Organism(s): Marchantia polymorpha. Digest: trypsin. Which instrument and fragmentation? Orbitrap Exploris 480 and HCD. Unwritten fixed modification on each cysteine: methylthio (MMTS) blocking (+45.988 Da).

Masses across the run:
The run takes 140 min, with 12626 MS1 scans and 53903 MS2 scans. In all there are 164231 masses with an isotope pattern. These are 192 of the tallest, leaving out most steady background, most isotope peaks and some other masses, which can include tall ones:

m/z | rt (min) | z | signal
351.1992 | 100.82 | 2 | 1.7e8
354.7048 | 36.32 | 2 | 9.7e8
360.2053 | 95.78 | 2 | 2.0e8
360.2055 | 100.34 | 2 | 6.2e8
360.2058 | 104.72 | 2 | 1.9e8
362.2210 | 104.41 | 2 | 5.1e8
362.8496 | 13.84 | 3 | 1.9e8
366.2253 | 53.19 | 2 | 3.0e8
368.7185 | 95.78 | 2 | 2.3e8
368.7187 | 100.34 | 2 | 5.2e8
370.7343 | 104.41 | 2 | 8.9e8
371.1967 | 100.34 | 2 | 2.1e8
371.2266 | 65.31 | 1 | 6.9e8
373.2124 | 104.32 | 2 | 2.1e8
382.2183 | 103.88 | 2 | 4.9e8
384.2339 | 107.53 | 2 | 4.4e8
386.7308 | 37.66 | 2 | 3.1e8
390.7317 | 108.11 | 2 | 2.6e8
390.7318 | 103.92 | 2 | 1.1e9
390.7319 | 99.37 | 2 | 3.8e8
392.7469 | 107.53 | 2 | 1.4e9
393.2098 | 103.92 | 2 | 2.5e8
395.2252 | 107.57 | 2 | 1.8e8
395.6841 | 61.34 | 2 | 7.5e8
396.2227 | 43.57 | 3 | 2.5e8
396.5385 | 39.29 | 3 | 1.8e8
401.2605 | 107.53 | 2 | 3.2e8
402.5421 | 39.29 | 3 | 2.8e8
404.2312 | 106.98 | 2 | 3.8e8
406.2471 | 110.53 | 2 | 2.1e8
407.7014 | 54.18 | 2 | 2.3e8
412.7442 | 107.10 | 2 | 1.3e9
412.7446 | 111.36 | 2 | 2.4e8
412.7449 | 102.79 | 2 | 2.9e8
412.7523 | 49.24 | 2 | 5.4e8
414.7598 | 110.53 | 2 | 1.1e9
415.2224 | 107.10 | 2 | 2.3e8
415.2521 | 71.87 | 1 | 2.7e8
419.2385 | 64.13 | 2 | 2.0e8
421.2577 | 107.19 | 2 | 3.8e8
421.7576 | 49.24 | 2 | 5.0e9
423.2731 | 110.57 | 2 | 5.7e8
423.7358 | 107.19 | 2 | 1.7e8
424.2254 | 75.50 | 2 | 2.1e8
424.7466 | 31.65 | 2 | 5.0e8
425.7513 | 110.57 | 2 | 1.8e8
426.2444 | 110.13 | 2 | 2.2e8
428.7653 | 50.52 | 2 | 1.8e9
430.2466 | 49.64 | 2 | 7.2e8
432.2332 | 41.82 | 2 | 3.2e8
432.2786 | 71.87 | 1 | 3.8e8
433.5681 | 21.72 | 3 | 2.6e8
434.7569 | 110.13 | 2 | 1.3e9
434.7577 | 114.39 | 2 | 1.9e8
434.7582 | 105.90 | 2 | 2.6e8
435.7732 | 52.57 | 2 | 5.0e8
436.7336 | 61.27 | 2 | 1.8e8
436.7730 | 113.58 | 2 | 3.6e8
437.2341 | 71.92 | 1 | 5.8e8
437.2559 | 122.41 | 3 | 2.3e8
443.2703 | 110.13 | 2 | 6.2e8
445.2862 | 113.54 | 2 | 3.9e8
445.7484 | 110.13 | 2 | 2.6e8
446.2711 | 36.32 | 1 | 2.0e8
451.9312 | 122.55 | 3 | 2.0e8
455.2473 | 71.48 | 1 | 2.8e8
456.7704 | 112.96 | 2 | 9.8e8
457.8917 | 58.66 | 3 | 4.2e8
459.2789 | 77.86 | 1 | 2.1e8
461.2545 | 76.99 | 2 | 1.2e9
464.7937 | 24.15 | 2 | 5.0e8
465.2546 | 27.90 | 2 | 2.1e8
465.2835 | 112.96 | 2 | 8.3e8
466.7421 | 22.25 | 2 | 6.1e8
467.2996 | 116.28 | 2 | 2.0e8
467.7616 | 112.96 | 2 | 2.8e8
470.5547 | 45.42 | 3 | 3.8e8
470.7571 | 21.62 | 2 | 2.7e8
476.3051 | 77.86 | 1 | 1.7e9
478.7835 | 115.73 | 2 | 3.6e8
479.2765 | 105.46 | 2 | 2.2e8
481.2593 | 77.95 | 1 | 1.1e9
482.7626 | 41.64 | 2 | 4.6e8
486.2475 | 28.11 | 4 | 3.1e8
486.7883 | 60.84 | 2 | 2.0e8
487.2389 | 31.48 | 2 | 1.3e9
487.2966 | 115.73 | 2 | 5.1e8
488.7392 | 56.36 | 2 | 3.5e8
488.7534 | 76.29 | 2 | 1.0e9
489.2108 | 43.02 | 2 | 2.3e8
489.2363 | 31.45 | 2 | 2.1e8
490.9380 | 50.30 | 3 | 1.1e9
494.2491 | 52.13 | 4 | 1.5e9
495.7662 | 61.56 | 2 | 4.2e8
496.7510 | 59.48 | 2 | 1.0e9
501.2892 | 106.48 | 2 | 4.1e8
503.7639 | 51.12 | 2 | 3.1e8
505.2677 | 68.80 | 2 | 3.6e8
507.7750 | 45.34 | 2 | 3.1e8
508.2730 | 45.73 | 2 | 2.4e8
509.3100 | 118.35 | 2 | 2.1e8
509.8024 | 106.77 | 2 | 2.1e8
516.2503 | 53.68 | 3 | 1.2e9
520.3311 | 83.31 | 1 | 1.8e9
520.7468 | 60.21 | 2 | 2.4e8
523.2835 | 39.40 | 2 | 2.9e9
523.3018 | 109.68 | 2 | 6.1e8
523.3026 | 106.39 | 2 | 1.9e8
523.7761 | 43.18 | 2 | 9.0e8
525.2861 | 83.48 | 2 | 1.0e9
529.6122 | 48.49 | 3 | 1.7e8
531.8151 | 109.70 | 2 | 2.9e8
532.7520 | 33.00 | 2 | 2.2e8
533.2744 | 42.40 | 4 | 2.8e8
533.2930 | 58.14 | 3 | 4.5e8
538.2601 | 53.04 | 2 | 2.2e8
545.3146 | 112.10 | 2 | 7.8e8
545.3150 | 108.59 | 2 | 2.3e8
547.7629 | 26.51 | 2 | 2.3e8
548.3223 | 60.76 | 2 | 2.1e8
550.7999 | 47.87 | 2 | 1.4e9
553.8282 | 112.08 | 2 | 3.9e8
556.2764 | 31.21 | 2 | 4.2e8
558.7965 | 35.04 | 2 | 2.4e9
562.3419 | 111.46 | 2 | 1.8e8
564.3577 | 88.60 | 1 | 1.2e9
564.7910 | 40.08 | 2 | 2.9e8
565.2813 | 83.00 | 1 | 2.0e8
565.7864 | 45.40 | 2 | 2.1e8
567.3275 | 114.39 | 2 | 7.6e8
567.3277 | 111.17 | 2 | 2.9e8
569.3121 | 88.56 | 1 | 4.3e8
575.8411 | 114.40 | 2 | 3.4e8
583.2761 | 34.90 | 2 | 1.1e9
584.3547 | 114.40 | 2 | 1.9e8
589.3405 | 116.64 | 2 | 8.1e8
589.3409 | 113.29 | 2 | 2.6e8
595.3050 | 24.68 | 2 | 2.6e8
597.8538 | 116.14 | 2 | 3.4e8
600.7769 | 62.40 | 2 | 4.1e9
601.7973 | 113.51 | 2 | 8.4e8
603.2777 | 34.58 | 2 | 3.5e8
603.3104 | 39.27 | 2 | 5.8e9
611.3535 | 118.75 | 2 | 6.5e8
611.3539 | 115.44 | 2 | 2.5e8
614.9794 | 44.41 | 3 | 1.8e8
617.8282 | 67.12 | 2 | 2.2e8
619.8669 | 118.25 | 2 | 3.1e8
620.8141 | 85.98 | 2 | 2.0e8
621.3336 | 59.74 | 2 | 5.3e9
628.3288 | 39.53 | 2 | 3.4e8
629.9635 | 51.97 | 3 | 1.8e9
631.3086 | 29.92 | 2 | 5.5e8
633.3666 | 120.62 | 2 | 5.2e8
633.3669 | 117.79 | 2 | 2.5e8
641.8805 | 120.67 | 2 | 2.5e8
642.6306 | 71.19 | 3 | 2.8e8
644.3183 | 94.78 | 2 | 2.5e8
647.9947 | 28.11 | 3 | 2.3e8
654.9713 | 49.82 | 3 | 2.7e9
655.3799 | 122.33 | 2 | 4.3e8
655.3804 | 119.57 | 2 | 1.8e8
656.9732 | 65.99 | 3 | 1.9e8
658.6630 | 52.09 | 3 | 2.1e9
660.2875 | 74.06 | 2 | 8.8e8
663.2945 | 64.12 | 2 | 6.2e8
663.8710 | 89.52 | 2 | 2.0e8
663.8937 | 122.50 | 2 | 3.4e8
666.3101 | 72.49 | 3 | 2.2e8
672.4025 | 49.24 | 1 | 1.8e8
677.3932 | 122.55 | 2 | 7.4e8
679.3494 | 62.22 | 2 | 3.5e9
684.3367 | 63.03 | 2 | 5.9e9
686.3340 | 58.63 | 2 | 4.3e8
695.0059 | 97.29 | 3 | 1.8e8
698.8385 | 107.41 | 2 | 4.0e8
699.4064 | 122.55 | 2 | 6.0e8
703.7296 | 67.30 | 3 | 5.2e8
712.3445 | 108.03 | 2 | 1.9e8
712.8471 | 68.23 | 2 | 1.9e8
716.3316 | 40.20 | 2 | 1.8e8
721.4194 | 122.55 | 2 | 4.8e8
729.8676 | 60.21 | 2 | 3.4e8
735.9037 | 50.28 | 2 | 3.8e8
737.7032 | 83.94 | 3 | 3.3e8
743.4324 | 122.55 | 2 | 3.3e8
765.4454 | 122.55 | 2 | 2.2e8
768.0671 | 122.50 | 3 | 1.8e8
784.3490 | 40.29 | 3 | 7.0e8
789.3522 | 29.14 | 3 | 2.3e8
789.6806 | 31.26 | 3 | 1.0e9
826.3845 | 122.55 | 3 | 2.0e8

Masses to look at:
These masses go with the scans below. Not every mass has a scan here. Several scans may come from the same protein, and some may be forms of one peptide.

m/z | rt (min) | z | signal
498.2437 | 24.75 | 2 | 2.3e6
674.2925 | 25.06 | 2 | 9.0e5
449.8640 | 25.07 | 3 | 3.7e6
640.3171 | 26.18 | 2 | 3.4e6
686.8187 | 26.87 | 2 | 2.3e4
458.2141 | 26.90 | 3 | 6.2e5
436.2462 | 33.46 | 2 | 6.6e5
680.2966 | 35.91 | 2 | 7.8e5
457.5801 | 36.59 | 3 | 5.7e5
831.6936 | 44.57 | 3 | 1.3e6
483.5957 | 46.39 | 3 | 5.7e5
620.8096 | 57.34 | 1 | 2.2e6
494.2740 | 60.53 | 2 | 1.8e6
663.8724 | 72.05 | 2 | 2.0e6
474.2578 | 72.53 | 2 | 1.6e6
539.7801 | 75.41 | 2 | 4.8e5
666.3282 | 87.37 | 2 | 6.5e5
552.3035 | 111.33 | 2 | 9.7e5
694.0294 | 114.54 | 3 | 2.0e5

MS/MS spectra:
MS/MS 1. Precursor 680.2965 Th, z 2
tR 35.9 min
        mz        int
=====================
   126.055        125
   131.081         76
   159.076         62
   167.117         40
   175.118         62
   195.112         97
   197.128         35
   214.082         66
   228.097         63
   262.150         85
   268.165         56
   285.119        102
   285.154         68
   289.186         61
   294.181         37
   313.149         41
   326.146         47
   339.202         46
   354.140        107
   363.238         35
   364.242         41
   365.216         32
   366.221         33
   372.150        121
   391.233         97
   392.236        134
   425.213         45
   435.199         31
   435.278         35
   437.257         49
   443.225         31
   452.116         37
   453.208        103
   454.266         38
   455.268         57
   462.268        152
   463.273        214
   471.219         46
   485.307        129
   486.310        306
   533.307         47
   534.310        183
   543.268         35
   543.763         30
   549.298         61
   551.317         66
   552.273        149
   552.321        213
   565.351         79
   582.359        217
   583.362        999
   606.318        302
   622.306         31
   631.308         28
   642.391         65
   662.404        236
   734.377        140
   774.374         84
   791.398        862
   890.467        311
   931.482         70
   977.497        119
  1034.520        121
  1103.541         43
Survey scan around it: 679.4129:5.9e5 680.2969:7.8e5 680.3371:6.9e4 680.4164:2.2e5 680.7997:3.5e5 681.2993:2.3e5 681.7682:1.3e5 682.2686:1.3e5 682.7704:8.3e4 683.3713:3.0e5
Fragment annotation: 175.118: y(1)+ | 262.150: y(2)+ | 462.268: y(4)+ | 549.298: y(5)+ | 606.318: y(6)+ | 734.377: y(7)+ | 791.398: y(8)+ | 890.467: y(9)+ | 977.497: y(10)+ | 1034.520: y(11)+ | 159.076: b(2)+ | 774.374: y(8)-NH3+ | 1103.541: y(12)-H3PO4+ | 552.273: y(12)-H3PO4++ | 228.097: b(3)-H3PO4+ | 285.119: b(4)-H3PO4+ | 372.150: b(5)-H3PO4+ | 452.116: b(5)-H2O+ | 471.219: b(6)-H3PO4+ | 131.081: a(2)+ | 631.308: precursor-H3PO4++ | 285.154: VGQ internal
Likeliest peptide: SAS[Phospho]GSVGQGSSISR
Confidence in the match: 0.99
Close rivals: none
Source protein: ABC transporter domain-containing protein (AXG93_473s1180, A0A176W2H0)

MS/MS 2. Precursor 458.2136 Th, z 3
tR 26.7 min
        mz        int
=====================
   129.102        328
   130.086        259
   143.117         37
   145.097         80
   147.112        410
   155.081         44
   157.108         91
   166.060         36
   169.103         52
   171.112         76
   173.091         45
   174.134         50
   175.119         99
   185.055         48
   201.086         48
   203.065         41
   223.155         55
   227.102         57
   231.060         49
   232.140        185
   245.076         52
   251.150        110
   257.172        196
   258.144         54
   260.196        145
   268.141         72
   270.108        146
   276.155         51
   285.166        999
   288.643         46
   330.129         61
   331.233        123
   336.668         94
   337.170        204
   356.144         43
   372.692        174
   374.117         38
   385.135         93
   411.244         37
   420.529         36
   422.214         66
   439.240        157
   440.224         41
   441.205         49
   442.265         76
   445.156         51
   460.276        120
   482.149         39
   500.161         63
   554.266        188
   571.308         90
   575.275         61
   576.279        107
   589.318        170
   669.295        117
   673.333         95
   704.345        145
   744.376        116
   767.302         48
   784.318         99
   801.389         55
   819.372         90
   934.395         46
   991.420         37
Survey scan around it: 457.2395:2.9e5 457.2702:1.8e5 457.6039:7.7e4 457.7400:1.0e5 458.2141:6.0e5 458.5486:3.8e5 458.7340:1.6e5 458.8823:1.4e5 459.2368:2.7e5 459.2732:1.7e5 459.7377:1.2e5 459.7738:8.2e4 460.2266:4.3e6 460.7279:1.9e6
Fragment annotation: 147.112: y(1)+ | 260.196: y(2)+ | 331.233: y(3)+ | 460.276: y(4)+ | 589.318: y(5)+ | 704.345: y(6)+ | 819.372: y(7)+ | 934.395: y(8)+ | 991.420: y(9)+ | 285.166: b(2)+ | 439.240: b(4)+ | 554.266: b(5)+ | 669.295: b(6)+ | 784.318: b(7)+ | 129.102: y(1)-H2O+ | 130.086: y(1)-NH3+ | 442.265: y(4)-H2O+ | 571.308: y(5)-H2O+ | 268.141: b(2)-NH3+ | 422.214: b(4)-NH3+ | 257.172: a(2)+ | 411.244: a(4)+ | 155.081: PG internal | 173.091: EA-CO internal | 201.086: EA internal | 203.065: DD-CO internal | 231.060: DD internal | 245.076: DE internal | 270.108: PGD internal | 330.129: EEA internal | 374.117: DEE internal | 385.135: PGDD internal | 445.156: DEEA internal | 500.161: PGDDD internal
Likeliest peptide: RQPGDDDEEALK
Confidence in the match: 0.99
Close rivals: none
Source protein: ABC transporter domain-containing protein (AXG93_473s1180, A0A176W2H0)

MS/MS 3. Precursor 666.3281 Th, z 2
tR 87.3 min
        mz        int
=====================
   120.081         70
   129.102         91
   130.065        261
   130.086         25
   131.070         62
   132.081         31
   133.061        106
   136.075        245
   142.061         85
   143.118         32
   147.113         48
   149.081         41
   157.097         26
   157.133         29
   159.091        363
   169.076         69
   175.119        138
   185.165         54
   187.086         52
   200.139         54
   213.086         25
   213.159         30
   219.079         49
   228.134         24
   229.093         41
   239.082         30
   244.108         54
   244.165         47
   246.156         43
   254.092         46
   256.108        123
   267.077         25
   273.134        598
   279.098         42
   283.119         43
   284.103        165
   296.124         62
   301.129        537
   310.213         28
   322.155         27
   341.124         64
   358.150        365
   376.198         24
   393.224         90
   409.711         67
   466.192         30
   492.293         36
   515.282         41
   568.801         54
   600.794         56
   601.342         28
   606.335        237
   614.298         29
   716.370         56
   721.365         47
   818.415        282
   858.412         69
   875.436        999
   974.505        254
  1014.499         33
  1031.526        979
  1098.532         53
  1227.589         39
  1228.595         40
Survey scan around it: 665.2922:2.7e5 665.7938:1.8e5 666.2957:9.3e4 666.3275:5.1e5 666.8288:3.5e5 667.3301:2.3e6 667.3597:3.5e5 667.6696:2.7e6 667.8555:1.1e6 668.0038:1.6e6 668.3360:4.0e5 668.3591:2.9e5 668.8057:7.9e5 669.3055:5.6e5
Fragment annotation: 175.119: y(1)+ | 246.156: y(2)+ | 393.224: y(3)+ | 492.293: y(4)+ | 606.335: y(5)+ | 721.365: y(6)+ | 818.415: y(7)+ | 409.711: y(7)++ | 875.436: y(8)+ | 974.505: y(9)+ | 1031.526: y(10)+ | 301.129: b(2)+ | 358.150: b(3)+ | 376.198: y(3)-NH3+ | 858.412: y(8)-NH3+ | 1014.499: y(10)-NH3+ | 600.794: y(11)-NH3++ | 283.119: b(2)-H2O+ | 284.103: b(2)-NH3+ | 341.124: b(3)-NH3+ | 273.134: a(2)+ | 129.102: GV-CO internal | 157.097: GV internal | 213.086: PD internal | 244.108: WG internal | 120.081: F immonium | 159.091: W immonium
Likeliest peptide: NWGVGPDNVFAR
Confidence in the match: 0.99
Close rivals: none
Source protein: ABC transporter domain-containing protein (AXG93_473s1180, A0A176W2H0)

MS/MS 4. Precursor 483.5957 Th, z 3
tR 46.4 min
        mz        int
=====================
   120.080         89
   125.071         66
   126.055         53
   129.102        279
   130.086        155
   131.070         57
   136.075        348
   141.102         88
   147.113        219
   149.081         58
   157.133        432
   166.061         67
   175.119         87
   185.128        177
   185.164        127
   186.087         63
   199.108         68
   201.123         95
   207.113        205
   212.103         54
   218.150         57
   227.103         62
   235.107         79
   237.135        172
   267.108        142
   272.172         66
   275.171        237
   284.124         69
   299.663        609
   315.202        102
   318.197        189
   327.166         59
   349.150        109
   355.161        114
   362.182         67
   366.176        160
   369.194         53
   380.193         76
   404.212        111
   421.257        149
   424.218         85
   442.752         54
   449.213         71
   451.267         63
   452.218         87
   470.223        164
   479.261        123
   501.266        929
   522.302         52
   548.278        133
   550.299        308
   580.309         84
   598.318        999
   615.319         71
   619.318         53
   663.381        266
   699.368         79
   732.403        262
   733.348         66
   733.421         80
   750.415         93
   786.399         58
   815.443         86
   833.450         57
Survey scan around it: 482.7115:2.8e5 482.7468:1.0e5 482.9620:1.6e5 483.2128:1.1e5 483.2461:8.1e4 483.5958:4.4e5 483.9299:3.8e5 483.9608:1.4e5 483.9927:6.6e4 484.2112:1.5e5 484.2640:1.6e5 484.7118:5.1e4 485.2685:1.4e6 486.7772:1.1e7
Fragment annotation: 147.113: y(1)+ | 218.150: y(2)+ | 275.171: y(3)+ | 404.212: y(4)+ | 501.266: y(5)+ | 598.318: y(6)+ | 299.663: y(6)++ | 699.368: y(7)+ | 786.399: y(8)+ | 185.128: b(2)+ | 421.257: b(4)+ | 550.299: b(5)+ | 663.381: b(6)+ | 750.415: b(7)+ | 129.102: y(1)-H2O+ | 130.086: y(1)-NH3+ | 201.123: y(2)-NH3+ | 580.309: y(6)-H2O+ | 732.403: b(7)-H2O+ | 833.450: b(8)-H2O+ | 157.133: a(2)+ | 522.302: a(5)+ | 199.108: TP internal | 227.103: PE internal | 237.135: VH internal | 267.108: HE internal | 284.124: PEG internal | 355.161: PEGA internal | 362.182: HEL-H2O internal | 366.176: VHE internal | 380.193: HEL internal | 479.261: LVHE internal
Likeliest peptide: ALVHELSTPPEGAK
Confidence in the match: 0.99
Close rivals: none
Source protein: ABC transporter domain-containing protein (AXG93_473s1180, A0A176W2H0)

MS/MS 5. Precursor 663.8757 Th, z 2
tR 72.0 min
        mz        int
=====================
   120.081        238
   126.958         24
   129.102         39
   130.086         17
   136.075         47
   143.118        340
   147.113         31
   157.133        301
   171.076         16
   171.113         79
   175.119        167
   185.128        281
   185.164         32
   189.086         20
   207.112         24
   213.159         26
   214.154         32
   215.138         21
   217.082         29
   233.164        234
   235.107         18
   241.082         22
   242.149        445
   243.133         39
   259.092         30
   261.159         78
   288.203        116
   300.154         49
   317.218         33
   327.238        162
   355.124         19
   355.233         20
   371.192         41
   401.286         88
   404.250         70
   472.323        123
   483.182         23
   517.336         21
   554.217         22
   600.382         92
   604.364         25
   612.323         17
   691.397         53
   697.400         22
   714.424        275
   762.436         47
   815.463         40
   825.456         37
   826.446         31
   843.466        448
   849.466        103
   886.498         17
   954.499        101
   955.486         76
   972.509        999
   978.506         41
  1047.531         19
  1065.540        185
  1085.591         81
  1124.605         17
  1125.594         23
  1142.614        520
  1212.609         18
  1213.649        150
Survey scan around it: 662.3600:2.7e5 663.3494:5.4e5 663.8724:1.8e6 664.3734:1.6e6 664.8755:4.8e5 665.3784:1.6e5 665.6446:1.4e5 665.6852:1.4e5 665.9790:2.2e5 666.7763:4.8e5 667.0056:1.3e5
Fragment annotation: 175.119: y(1)+ | 288.203: y(2)+ | 401.286: y(3)+ | 472.323: y(4)+ | 600.382: y(5)+ | 714.424: y(6)+ | 843.466: y(7)+ | 972.509: y(8)+ | 1085.591: y(9)+ | 1142.614: y(10)+ | 1213.649: y(11)+ | 185.128: b(2)+ | 242.149: b(3)+ | 355.233: b(4)+ | 697.400: y(6)-NH3+ | 825.456: y(7)-H2O+ | 826.446: y(7)-NH3+ | 954.499: y(8)-H2O+ | 955.486: y(8)-NH3+ | 1124.605: y(10)-H2O+ | 1125.594: y(10)-NH3+ | 157.133: a(2)+ | 214.154: a(3)+ | 327.238: a(4)+ | 143.118: GI-CO internal | 171.113: GI internal | 215.138: IE-CO internal | 241.082: EE-H2O internal | 243.133: IE internal | 259.092: EE internal | 300.154: GIE internal | 371.192: AGIE internal
Likeliest peptide: LAGIEENQALLR
Confidence in the match: 0.90
Close rivals: none
Source protein: ABC transporter domain-containing protein (AXG93_473s1180, A0A176W2H0)

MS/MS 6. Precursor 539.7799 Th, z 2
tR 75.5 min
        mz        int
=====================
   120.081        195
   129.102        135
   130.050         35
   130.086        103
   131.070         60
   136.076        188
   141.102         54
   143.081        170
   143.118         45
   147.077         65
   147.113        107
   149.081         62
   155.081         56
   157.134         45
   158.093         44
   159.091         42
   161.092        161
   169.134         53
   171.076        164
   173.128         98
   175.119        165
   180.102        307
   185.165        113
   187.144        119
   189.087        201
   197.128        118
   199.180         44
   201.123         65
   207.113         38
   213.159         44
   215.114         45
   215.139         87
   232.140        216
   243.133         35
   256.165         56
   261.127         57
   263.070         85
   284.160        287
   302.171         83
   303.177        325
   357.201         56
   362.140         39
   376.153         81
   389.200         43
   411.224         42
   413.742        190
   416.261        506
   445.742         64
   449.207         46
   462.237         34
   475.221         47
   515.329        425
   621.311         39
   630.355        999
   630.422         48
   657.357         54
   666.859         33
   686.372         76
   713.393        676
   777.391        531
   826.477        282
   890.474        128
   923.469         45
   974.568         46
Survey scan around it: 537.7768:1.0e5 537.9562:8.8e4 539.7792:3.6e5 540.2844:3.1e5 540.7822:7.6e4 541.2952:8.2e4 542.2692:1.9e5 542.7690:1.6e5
Fragment annotation: 175.119: y(1)+ | 232.140: y(2)+ | 303.177: y(3)+ | 416.261: y(4)+ | 515.329: y(5)+ | 630.355: y(6)+ | 777.391: y(7)+ | 389.200: y(7)++ | 890.474: y(8)+ | 445.742: y(8)++ | 189.087: b(2)+ | 302.171: b(3)+ | 449.207: b(4)+ | 158.093: y(1)-NH3+ | 215.114: y(2)-NH3+ | 713.393: y(7)-CH4SO+ | 357.201: y(7)-CH4SO++ | 826.477: y(8)-CH4SO+ | 413.742: y(8)-CH4SO++ | 171.076: b(2)-H2O+ | 284.160: b(3)-H2O+ | 161.092: a(2)+ | 185.165: VL-CO internal | 187.144: TL-CO internal | 197.128: TL-H2O internal | 213.159: VL internal | 215.139: TL internal | 261.127: LM[Oxidation] internal | 263.070: M[Oxidation]D internal | 362.140: M[Oxidation]DV internal | 376.153: LM[Oxidation]D internal | 475.221: LM[Oxidation]DV internal
Likeliest peptide: STLM[Oxidation]DVLAGR
Confidence in the match: 0.99
Close rivals: none
Source protein: ABC transporter domain-containing protein (AXG93_473s1180, A0A176W2H0)

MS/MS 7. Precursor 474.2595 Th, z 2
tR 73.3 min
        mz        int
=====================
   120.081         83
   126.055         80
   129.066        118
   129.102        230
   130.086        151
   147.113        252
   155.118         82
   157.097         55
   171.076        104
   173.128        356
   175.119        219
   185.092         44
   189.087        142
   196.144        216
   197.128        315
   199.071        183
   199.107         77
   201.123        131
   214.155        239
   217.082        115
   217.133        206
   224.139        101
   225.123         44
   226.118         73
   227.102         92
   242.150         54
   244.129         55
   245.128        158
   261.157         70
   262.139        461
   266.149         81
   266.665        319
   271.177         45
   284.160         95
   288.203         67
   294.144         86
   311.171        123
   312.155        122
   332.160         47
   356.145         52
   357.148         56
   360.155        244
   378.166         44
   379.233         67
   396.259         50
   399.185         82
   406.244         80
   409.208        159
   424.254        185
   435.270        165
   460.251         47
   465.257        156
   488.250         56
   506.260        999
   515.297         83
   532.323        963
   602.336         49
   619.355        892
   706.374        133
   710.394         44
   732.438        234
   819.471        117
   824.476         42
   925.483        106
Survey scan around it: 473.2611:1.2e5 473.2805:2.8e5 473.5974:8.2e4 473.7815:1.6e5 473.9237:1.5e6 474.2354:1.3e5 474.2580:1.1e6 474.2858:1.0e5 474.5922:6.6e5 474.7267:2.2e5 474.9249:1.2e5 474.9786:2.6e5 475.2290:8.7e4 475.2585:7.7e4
Fragment annotation: 147.113: y(1)+ | 262.139: y(2)+ | 409.208: y(3)+ | 506.260: y(4)+ | 706.374: y(6)+ | 242.150: b(2)+ | 129.102: y(1)-H2O+ | 130.086: y(1)-NH3+ | 244.129: y(2)-H2O+ | 488.250: y(4)-H2O+ | 224.139: b(2)-H2O+ | 225.123: b(2)-NH3+ | 311.171: b(3)-H2O+ | 312.155: b(3)-NH3+ | 424.254: b(4)-H2O+ | 214.155: a(2)+ | 465.257: precursor-H2O++ | 173.128: LS-CO internal | 201.123: LS internal | 217.133: PF-CO internal | 245.128: PF internal | 360.155: PFD internal | 120.081: F immonium
Likeliest peptide: QLSIPFDK
Confidence in the match: 0.90
Close rivals: none
Source protein: ABC transporter domain-containing protein (AXG93_473s1180, A0A176W2H0)
Further peaks fit a co-eluting peptide: ESISPFLR [z=2] - 175.119: y(1)+ | 217.082: b(2)+ | 288.203: y(2)+ | 435.270: y(3)+ | 532.323: y(4)+ | 619.355: y(5)+ | 732.438: y(6)+ | 819.471: y(7)+

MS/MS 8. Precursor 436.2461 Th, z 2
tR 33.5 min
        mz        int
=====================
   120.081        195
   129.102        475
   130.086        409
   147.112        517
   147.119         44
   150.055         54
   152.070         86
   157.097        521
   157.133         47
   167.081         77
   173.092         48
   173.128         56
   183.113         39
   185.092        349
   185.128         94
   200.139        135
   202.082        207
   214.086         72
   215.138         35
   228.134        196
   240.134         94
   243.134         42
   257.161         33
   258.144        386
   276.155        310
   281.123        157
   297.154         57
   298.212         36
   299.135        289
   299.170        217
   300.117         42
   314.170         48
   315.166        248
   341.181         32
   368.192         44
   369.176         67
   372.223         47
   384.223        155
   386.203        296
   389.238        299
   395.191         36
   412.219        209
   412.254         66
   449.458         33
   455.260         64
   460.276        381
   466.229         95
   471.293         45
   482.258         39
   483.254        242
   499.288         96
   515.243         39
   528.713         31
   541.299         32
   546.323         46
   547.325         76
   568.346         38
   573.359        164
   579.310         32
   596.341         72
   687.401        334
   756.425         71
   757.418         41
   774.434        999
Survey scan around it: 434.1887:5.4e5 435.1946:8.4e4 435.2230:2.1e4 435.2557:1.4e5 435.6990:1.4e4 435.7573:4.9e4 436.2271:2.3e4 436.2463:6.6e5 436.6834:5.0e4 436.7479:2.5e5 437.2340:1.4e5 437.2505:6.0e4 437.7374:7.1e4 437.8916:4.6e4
Fragment annotation: 147.112: y(1)+ | 276.155: y(2)+ | 389.238: y(3)+ | 460.276: y(4)+ | 573.359: y(5)+ | 687.401: y(6)+ | 774.434: y(7)+ | 185.092: b(2)+ | 299.135: b(3)+ | 412.219: b(4)+ | 483.254: b(5)+ | 596.341: b(6)+ | 129.102: y(1)-H2O+ | 130.086: y(1)-NH3+ | 258.144: y(2)-H2O+ | 756.425: y(7)-H2O+ | 167.081: b(2)-H2O+ | 281.123: b(3)-H2O+ | 395.191: b(4)-NH3+ | 466.229: b(5)-NH3+ | 579.310: b(6)-NH3+ | 157.097: a(2)+ | 384.223: a(4)+ | 455.260: a(5)+ | 568.346: a(6)+ | 157.133: IA-CO internal | 185.128: IA internal | 200.139: NI-CO internal | 202.082: SN internal | 215.138: LE-CO internal | 228.134: NI internal | 243.134: LE internal | 297.154: SNI-H2O internal | 298.212: IAL internal | 299.170: NIA internal | 314.170: ALE internal | 315.166: SNI internal | 386.203: SNIA internal | 412.254: NIAL internal
Likeliest peptide: PSNIALEK
Confidence in the match: 0.99
Close rivals: none
Source protein: Plus3 domain-containing protein (Mp_1g16830, A0AAF6AR00)

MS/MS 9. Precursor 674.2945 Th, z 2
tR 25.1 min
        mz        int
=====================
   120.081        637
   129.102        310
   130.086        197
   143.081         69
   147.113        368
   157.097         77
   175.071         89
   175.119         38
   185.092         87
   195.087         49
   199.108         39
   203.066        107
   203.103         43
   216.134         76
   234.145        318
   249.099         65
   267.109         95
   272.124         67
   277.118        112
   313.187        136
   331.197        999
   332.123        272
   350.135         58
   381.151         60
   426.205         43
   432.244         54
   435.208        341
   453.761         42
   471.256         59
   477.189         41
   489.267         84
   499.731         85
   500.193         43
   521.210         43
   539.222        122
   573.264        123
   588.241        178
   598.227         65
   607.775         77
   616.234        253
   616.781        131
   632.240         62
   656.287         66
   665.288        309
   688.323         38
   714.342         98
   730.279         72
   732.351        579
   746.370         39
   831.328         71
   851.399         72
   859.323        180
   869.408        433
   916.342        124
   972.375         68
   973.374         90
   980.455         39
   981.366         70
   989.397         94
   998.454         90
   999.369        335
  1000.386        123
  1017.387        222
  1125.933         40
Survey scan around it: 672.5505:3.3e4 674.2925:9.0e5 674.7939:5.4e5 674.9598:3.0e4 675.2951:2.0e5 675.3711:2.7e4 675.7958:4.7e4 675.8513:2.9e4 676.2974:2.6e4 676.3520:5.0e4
Fragment annotation: 147.113: y(1)+ | 234.145: y(2)+ | 331.197: y(3)+ | 432.244: y(4)+ | 489.267: y(5)+ | 732.351: y(8)+ | 869.408: y(9)+ | 435.208: y(9)++ | 998.454: y(10)+ | 499.731: y(10)++ | 573.264: y(11)++ | 616.781: y(12)++ | 203.066: b(2)+ | 350.135: b(3)+ | 616.234: b(5)+ | 730.279: b(7)+ | 859.323: b(8)+ | 916.342: b(9)+ | 1017.387: b(10)+ | 129.102: y(1)-H2O+ | 130.086: y(1)-NH3+ | 216.134: y(2)-H2O+ | 313.187: y(3)-H2O+ | 471.256: y(5)-H2O+ | 714.342: y(8)-H2O+ | 851.399: y(9)-H2O+ | 426.205: y(9)-H2O++ | 607.775: y(12)-H2O++ | 332.123: b(3)-H2O+ | 598.227: b(5)-H2O+ | 500.193: b(10)-H2O++ | 175.071: a(2)+ | 588.241: a(5)+ | 831.328: a(8)+ | 989.397: a(10)+ | 665.288: precursor-H2O++ | 157.097: PS-CO internal | 185.092: PS internal | 195.087: HG internal | 199.108: TP internal | 249.099: EH-H2O internal | 267.109: EH internal | 277.118: FE internal | 381.151: EHGG internal | 120.081: F immonium
Likeliest peptide: DSFEHGGEGTPSK
Confidence in the match: 0.99
Close rivals: none
Source protein: ABC transporter domain-containing protein (AXG93_473s1180, A0A176W2H0)

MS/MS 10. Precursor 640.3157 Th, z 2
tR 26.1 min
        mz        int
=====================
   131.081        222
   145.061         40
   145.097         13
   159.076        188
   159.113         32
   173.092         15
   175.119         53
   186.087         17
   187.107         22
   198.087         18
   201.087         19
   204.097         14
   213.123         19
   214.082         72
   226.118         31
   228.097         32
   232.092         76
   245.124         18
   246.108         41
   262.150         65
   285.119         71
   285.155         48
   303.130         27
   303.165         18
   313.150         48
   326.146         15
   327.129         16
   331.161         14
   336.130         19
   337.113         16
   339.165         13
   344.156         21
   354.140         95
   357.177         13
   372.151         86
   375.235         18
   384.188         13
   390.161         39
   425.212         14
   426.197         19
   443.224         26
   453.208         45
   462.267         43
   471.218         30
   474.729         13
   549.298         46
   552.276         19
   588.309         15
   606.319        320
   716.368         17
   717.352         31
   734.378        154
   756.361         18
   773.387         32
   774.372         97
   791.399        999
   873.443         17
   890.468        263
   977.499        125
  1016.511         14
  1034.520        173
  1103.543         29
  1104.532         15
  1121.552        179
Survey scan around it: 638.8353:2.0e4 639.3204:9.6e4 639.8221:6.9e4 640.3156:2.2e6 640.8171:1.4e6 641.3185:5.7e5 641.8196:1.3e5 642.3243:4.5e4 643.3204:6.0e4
Against scan 1, this peptide measures about 79.96 Da lighter. Recurring here: that scan's y(4)+, y(5)+, y(6)+, y(7)+, y(8)+, y(9)+, y(10)+ and y(11)+.
Fragment annotation: 175.119: y(1)+ | 262.150: y(2)+ | 375.235: y(3)+ | 462.267: y(4)+ | 549.298: y(5)+ | 606.319: y(6)+ | 734.378: y(7)+ | 791.399: y(8)+ | 890.468: y(9)+ | 977.499: y(10)+ | 1034.520: y(11)+ | 1121.552: y(12)+ | 159.076: b(2)+ | 246.108: b(3)+ | 303.130: b(4)+ | 390.161: b(5)+ | 245.124: y(2)-NH3+ | 588.309: y(6)-H2O+ | 716.368: y(7)-H2O+ | 717.352: y(7)-NH3+ | 773.387: y(8)-H2O+ | 774.372: y(8)-NH3+ | 873.443: y(9)-NH3+ | 1016.511: y(11)-H2O+ | 1103.543: y(12)-H2O+ | 1104.532: y(12)-NH3+ | 552.276: y(12)-H2O++ | 228.097: b(3)-H2O+ | 285.119: b(4)-H2O+ | 372.151: b(5)-H2O+ | 471.218: b(6)-H2O+ | 131.081: a(2)+ | 145.061: SG internal | 159.113: SV-CO internal | 186.087: GQ internal | 187.107: SV internal | 214.082: SGS-H2O internal | 232.092: SGS internal | 285.155: VGQ internal | 331.161: SGSV internal
Likeliest peptide: SASGSVGQGSSISR
Confidence in the match: 0.99
Close rivals: none
Source protein: ABC transporter domain-containing protein (AXG93_473s1180, A0A176W2H0)

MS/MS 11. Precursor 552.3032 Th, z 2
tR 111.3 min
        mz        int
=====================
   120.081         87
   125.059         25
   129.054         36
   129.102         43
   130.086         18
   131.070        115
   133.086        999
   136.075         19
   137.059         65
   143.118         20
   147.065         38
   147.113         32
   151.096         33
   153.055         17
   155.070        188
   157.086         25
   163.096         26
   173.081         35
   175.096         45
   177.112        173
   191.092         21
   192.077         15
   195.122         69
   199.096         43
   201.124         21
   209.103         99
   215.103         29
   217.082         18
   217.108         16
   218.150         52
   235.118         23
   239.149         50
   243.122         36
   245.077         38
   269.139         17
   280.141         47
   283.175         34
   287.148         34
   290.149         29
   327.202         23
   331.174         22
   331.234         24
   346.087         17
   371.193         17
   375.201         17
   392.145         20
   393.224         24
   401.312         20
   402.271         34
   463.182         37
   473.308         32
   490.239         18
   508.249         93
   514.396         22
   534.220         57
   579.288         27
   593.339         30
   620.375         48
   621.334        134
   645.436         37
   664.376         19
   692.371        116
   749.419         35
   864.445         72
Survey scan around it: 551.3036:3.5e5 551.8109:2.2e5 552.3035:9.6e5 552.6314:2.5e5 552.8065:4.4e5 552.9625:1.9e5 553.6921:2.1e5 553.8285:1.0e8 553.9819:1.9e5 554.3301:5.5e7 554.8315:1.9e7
Fragment annotation: no ion series assigned
Likeliest peptide: unassigned

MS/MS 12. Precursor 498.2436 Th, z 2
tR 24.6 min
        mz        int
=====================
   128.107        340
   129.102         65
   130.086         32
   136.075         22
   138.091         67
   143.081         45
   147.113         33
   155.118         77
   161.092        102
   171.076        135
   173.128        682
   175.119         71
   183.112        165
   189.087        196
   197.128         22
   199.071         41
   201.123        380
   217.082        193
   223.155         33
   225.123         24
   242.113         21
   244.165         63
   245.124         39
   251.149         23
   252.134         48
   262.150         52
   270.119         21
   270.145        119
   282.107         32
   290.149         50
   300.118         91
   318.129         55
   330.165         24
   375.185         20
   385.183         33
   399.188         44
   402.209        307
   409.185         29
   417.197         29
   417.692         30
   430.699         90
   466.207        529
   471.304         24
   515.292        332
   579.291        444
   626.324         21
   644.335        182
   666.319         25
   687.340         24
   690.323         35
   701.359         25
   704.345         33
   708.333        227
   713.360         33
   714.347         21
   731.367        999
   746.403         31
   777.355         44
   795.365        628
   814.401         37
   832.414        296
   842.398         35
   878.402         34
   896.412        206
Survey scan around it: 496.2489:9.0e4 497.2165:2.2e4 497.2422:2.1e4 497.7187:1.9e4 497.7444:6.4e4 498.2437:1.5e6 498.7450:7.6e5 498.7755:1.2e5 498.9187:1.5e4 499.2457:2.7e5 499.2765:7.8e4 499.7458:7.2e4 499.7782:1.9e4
Fragment annotation: 175.119: y(1)+ | 262.150: y(2)+ | 409.185: y(3)+ | 466.207: y(4)+ | 579.291: y(5)+ | 290.149: y(5)++ | 708.333: y(6)+ | 795.365: y(7)+ | 896.412: y(8)+ | 201.123: b(2)+ | 417.197: b(4)+ | 245.124: y(2)-NH3+ | 402.209: y(4)-CH4SO+ | 515.292: y(5)-CH4SO+ | 644.335: y(6)-CH4SO+ | 690.323: y(6)-H2O+ | 731.367: y(7)-CH4SO+ | 777.355: y(7)-H2O+ | 832.414: y(8)-CH4SO+ | 878.402: y(8)-H2O+ | 183.112: b(2)-H2O+ | 270.145: b(3)-H2O+ | 399.188: b(4)-H2O+ | 173.128: a(2)+ | 161.092: TS-CO internal | 171.076: TS-H2O internal | 189.087: TS internal | 199.071: SE-H2O internal | 217.082: SE internal | 300.118: TSE-H2O internal | 318.129: TSE internal | 330.165: SEI internal
Likeliest peptide: VTSEIGM[Oxidation]SR
Confidence in the match: 0.99
Close rivals: none
Source protein: ABC transporter domain-containing protein (AXG93_473s1180, A0A176W2H0)

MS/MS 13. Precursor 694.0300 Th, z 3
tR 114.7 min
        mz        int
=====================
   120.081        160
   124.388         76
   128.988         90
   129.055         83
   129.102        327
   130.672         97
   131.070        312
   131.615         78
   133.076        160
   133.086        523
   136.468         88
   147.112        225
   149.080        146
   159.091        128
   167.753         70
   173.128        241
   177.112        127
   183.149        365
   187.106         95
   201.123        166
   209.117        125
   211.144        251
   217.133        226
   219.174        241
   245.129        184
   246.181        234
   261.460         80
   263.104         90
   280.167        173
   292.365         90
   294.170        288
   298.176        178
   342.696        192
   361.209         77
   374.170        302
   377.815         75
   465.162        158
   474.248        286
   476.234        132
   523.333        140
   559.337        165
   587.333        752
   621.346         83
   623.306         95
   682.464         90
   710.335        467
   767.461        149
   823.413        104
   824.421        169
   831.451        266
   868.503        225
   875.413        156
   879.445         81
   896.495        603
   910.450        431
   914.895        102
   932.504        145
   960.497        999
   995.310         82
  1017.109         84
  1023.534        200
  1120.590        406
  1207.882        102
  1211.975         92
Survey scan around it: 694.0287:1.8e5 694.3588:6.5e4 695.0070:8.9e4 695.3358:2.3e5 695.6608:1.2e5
Fragment annotation: 147.112: y(1)+ | 246.181: y(2)+ | 361.209: y(3)+ | 476.234: y(4)+ | 623.306: y(5)+ | 710.335: y(6)+ | 823.413: y(7)+ | 910.450: y(8)+ | 1023.534: y(9)+ | 1120.590: y(10)+ | 474.248: b(4)+ | 587.333: b(5)+ | 294.170: b(5)++ | 342.696: b(6)++ | 831.451: b(7)+ | 960.497: b(8)+ | 129.102: y(1)-H2O+ | 523.333: b(5)-CH4SO+ | 896.495: b(8)-CH4SO+ | 559.337: a(5)+ | 932.504: a(8)+ | 173.128: LS-CO internal | 183.149: LP-CO internal | 201.123: LS internal | 211.144: LP internal | 217.133: PF-CO internal | 245.129: PF internal | 263.104: FD internal | 280.167: PLS-H2O internal | 298.176: PLS internal | 374.170: PFE internal | 465.162: SFDD internal | 120.081: F immonium
Likeliest peptide: RGM[Oxidation]ILPFEPLSISFDDVK
Confidence in the match: 0.99
Close rivals: none
Source protein: ABC transporter domain-containing protein (AXG93_473s1180, A0A176W2H0)

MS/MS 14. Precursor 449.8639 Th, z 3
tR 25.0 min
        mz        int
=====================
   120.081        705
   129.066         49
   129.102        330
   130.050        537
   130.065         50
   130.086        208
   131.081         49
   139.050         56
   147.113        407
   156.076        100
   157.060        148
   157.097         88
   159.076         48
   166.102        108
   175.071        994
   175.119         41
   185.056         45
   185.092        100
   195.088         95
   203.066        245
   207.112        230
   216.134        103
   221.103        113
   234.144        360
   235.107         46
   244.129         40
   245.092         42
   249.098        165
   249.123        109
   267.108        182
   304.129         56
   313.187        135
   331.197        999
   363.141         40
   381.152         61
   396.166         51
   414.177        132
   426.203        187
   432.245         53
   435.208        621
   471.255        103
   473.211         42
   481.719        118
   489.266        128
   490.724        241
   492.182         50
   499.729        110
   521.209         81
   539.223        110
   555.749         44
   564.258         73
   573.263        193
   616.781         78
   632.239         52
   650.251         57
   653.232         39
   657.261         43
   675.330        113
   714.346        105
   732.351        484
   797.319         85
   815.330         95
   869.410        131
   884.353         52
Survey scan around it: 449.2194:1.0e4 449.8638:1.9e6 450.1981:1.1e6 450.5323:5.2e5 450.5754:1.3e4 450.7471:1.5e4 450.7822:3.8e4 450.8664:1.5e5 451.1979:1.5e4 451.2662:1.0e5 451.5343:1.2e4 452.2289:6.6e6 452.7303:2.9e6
Same neutral mass as scan 9, in a different charge state and at about the same time. Shared peaks include scan 9's y(4)+, y(5)+, y(8)+, y(9)+, y(9)++, y(10)++, y(11)++ and y(12)++.
Fragment annotation: 147.113: y(1)+ | 234.144: y(2)+ | 331.197: y(3)+ | 166.102: y(3)++ | 432.245: y(4)+ | 489.266: y(5)+ | 675.330: y(7)+ | 732.351: y(8)+ | 869.410: y(9)+ | 435.208: y(9)++ | 499.729: y(10)++ | 573.263: y(11)++ | 616.781: y(12)++ | 203.066: b(2)+ | 129.102: y(1)-H2O+ | 130.086: y(1)-NH3+ | 216.134: y(2)-H2O+ | 313.187: y(3)-H2O+ | 157.097: y(3)-H2O++ | 471.255: y(5)-H2O+ | 714.346: y(8)-H2O+ | 426.203: y(9)-H2O++ | 490.724: y(10)-H2O++ | 564.258: y(11)-H2O++ | 185.056: b(2)-H2O+ | 175.071: a(2)+ | 131.081: GT-CO internal | 159.076: GT internal | 185.092: PS internal | 195.088: HG internal | 207.112: SF-CO internal | 235.107: SF internal | 249.098: EH-H2O internal | 267.108: EH internal | 381.152: EHGG internal | 396.166: FEH-H2O internal | 414.177: FEH internal | 120.081: F immonium
Likeliest peptide: DSFEHGGEGTPSK
Confidence in the match: 0.99
Close rivals: none
Source protein: ABC transporter domain-containing protein (AXG93_473s1180, A0A176W2H0)

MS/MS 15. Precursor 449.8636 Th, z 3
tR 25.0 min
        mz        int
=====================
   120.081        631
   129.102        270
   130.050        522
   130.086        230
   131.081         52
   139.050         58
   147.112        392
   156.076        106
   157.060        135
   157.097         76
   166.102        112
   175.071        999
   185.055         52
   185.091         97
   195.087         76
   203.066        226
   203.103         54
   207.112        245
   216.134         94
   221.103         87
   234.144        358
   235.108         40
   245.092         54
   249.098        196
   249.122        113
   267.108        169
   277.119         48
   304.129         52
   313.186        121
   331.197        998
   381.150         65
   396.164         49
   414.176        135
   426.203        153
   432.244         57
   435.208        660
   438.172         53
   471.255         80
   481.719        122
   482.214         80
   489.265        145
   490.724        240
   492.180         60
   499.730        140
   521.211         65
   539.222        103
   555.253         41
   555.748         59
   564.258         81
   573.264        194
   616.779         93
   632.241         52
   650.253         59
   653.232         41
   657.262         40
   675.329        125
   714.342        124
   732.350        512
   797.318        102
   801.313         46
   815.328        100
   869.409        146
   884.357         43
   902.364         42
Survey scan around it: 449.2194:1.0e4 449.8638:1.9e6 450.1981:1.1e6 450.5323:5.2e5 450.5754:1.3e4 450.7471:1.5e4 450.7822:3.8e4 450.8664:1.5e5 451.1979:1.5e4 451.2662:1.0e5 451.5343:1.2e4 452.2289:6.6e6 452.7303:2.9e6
The same precursor as scan 14 and at about the same time. The peaks in common include that scan's y(5)+, y(7)+, y(8)+, y(9)+, y(9)++, y(10)++, y(11)++ and y(12)++.
Fragment annotation: 147.112: y(1)+ | 234.144: y(2)+ | 331.197: y(3)+ | 166.102: y(3)++ | 432.244: y(4)+ | 489.265: y(5)+ | 675.329: y(7)+ | 732.350: y(8)+ | 869.409: y(9)+ | 435.208: y(9)++ | 499.730: y(10)++ | 573.264: y(11)++ | 616.779: y(12)++ | 203.066: b(2)+ | 129.102: y(1)-H2O+ | 130.086: y(1)-NH3+ | 216.134: y(2)-H2O+ | 313.186: y(3)-H2O+ | 157.097: y(3)-H2O++ | 471.255: y(5)-H2O+ | 714.342: y(8)-H2O+ | 426.203: y(9)-H2O++ | 490.724: y(10)-H2O++ | 564.258: y(11)-H2O++ | 185.055: b(2)-H2O+ | 175.071: a(2)+ | 185.091: PS internal | 195.087: HG internal | 207.112: SF-CO internal | 235.108: SF internal | 249.098: EH-H2O internal | 249.122: FE-CO internal | 267.108: EH internal | 277.119: FE internal | 381.150: EHGG internal | 396.164: FEH-H2O internal | 414.176: FEH internal | 120.081: F immonium
Likeliest peptide: DSFEHGGEGTPSK
Confidence in the match: 0.99
Close rivals: none
Source protein: ABC transporter domain-containing protein (AXG93_473s1180, A0A176W2H0)

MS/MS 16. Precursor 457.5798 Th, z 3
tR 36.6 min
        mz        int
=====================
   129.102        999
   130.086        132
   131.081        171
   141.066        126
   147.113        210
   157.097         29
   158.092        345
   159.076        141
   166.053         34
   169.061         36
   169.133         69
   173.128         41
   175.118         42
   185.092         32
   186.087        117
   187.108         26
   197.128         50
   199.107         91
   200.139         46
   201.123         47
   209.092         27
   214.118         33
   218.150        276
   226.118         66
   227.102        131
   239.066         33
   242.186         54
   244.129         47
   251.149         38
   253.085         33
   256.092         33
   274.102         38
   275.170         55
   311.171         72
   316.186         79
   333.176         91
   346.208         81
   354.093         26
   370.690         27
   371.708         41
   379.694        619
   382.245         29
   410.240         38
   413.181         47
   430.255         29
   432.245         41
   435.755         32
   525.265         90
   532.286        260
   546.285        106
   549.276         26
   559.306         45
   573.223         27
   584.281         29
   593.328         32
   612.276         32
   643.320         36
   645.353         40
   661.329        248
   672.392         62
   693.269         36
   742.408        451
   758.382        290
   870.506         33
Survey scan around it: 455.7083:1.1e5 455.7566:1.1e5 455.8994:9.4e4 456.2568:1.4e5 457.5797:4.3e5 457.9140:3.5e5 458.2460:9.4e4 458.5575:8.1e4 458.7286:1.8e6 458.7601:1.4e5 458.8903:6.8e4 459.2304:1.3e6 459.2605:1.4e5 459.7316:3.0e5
Fragment annotation: 147.113: y(1)+ | 218.150: y(2)+ | 333.176: y(3)+ | 432.245: y(4)+ | 546.285: y(5)+ | 645.353: y(6)+ | 742.408: y(7)+ | 371.708: y(7)++ | 870.506: y(8)+ | 435.755: y(8)++ | 593.328: y(11)++ | 186.087: b(2)+ | 129.102: y(1)-H2O+ | 130.086: y(1)-NH3+ | 200.139: y(2)-H2O+ | 201.123: y(2)-NH3+ | 169.061: b(2)-NH3+ | 256.092: b(3)-NH3+ | 158.092: a(2)+ | 274.102: ASD internal | 311.171: PVN internal | 410.240: PVNV internal | 525.265: PVNVD internal
Likeliest peptide: NASDLKPVNVDAK
Confidence in the match: 0.99
Close rivals: none
Source protein: Plus3 domain-containing protein (Mp_1g16830, A0AAF6AR00)

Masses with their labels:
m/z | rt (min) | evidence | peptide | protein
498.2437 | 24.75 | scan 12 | VTSEIGM[Oxidation]SR | ABC transporter domain-containing protein (A0A176W2H0)
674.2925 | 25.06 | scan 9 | DSFEHGGEGTPSK | ABC transporter domain-containing protein (A0A176W2H0)
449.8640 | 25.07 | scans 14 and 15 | DSFEHGGEGTPSK | ABC transporter domain-containing protein (A0A176W2H0)
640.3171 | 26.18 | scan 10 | SASGSVGQGSSISR | ABC transporter domain-containing protein (A0A176W2H0)
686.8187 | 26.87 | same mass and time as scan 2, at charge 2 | RQPGDDDEEALK | ABC transporter domain-containing protein (A0A176W2H0)
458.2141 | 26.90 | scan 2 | RQPGDDDEEALK | ABC transporter domain-containing protein (A0A176W2H0)
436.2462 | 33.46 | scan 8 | PSNIALEK | Plus3 domain-containing protein (A0AAF6AR00)
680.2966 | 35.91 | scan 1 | SAS[Phospho]GSVGQGSSISR | ABC transporter domain-containing protein (A0A176W2H0)
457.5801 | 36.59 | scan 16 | NASDLKPVNVDAK | Plus3 domain-containing protein (A0AAF6AR00)
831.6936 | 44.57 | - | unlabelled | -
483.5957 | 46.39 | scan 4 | ALVHELSTPPEGAK | ABC transporter domain-containing protein (A0A176W2H0)
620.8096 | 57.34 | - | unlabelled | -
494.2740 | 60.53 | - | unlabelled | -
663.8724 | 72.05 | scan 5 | LAGIEENQALLR | ABC transporter domain-containing protein (A0A176W2H0)
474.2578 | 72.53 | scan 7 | QLSIPFDK | ABC transporter domain-containing protein (A0A176W2H0)
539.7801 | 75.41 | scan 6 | STLM[Oxidation]DVLAGR | ABC transporter domain-containing protein (A0A176W2H0)
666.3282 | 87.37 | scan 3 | NWGVGPDNVFAR | ABC transporter domain-containing protein (A0A176W2H0)
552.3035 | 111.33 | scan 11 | unlabelled | -
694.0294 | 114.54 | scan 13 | RGM[Oxidation]ILPFEPLSISFDDVK | ABC transporter domain-containing protein (A0A176W2H0)

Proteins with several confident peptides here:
- Scans 1, 2, 3, 4, 5, 6, 7, 9, 10, 12, 13, 14 and 15: 10 peptides of ABC transporter domain-containing protein (AXG93_473s1180, A0A176W2H0). These scans cover residues 39-50, 56-67, 101-112, 503-510, 839-852, 865-873, 892-922, 968-977 and 1214-1227 of its 1517 residues.
- Scans 8 and 16: 2 peptides of Plus3 domain-containing protein (Mp_1g16830, A0AAF6AR00). These scans cover residues 425-432 and 492-504 of its 637 residues.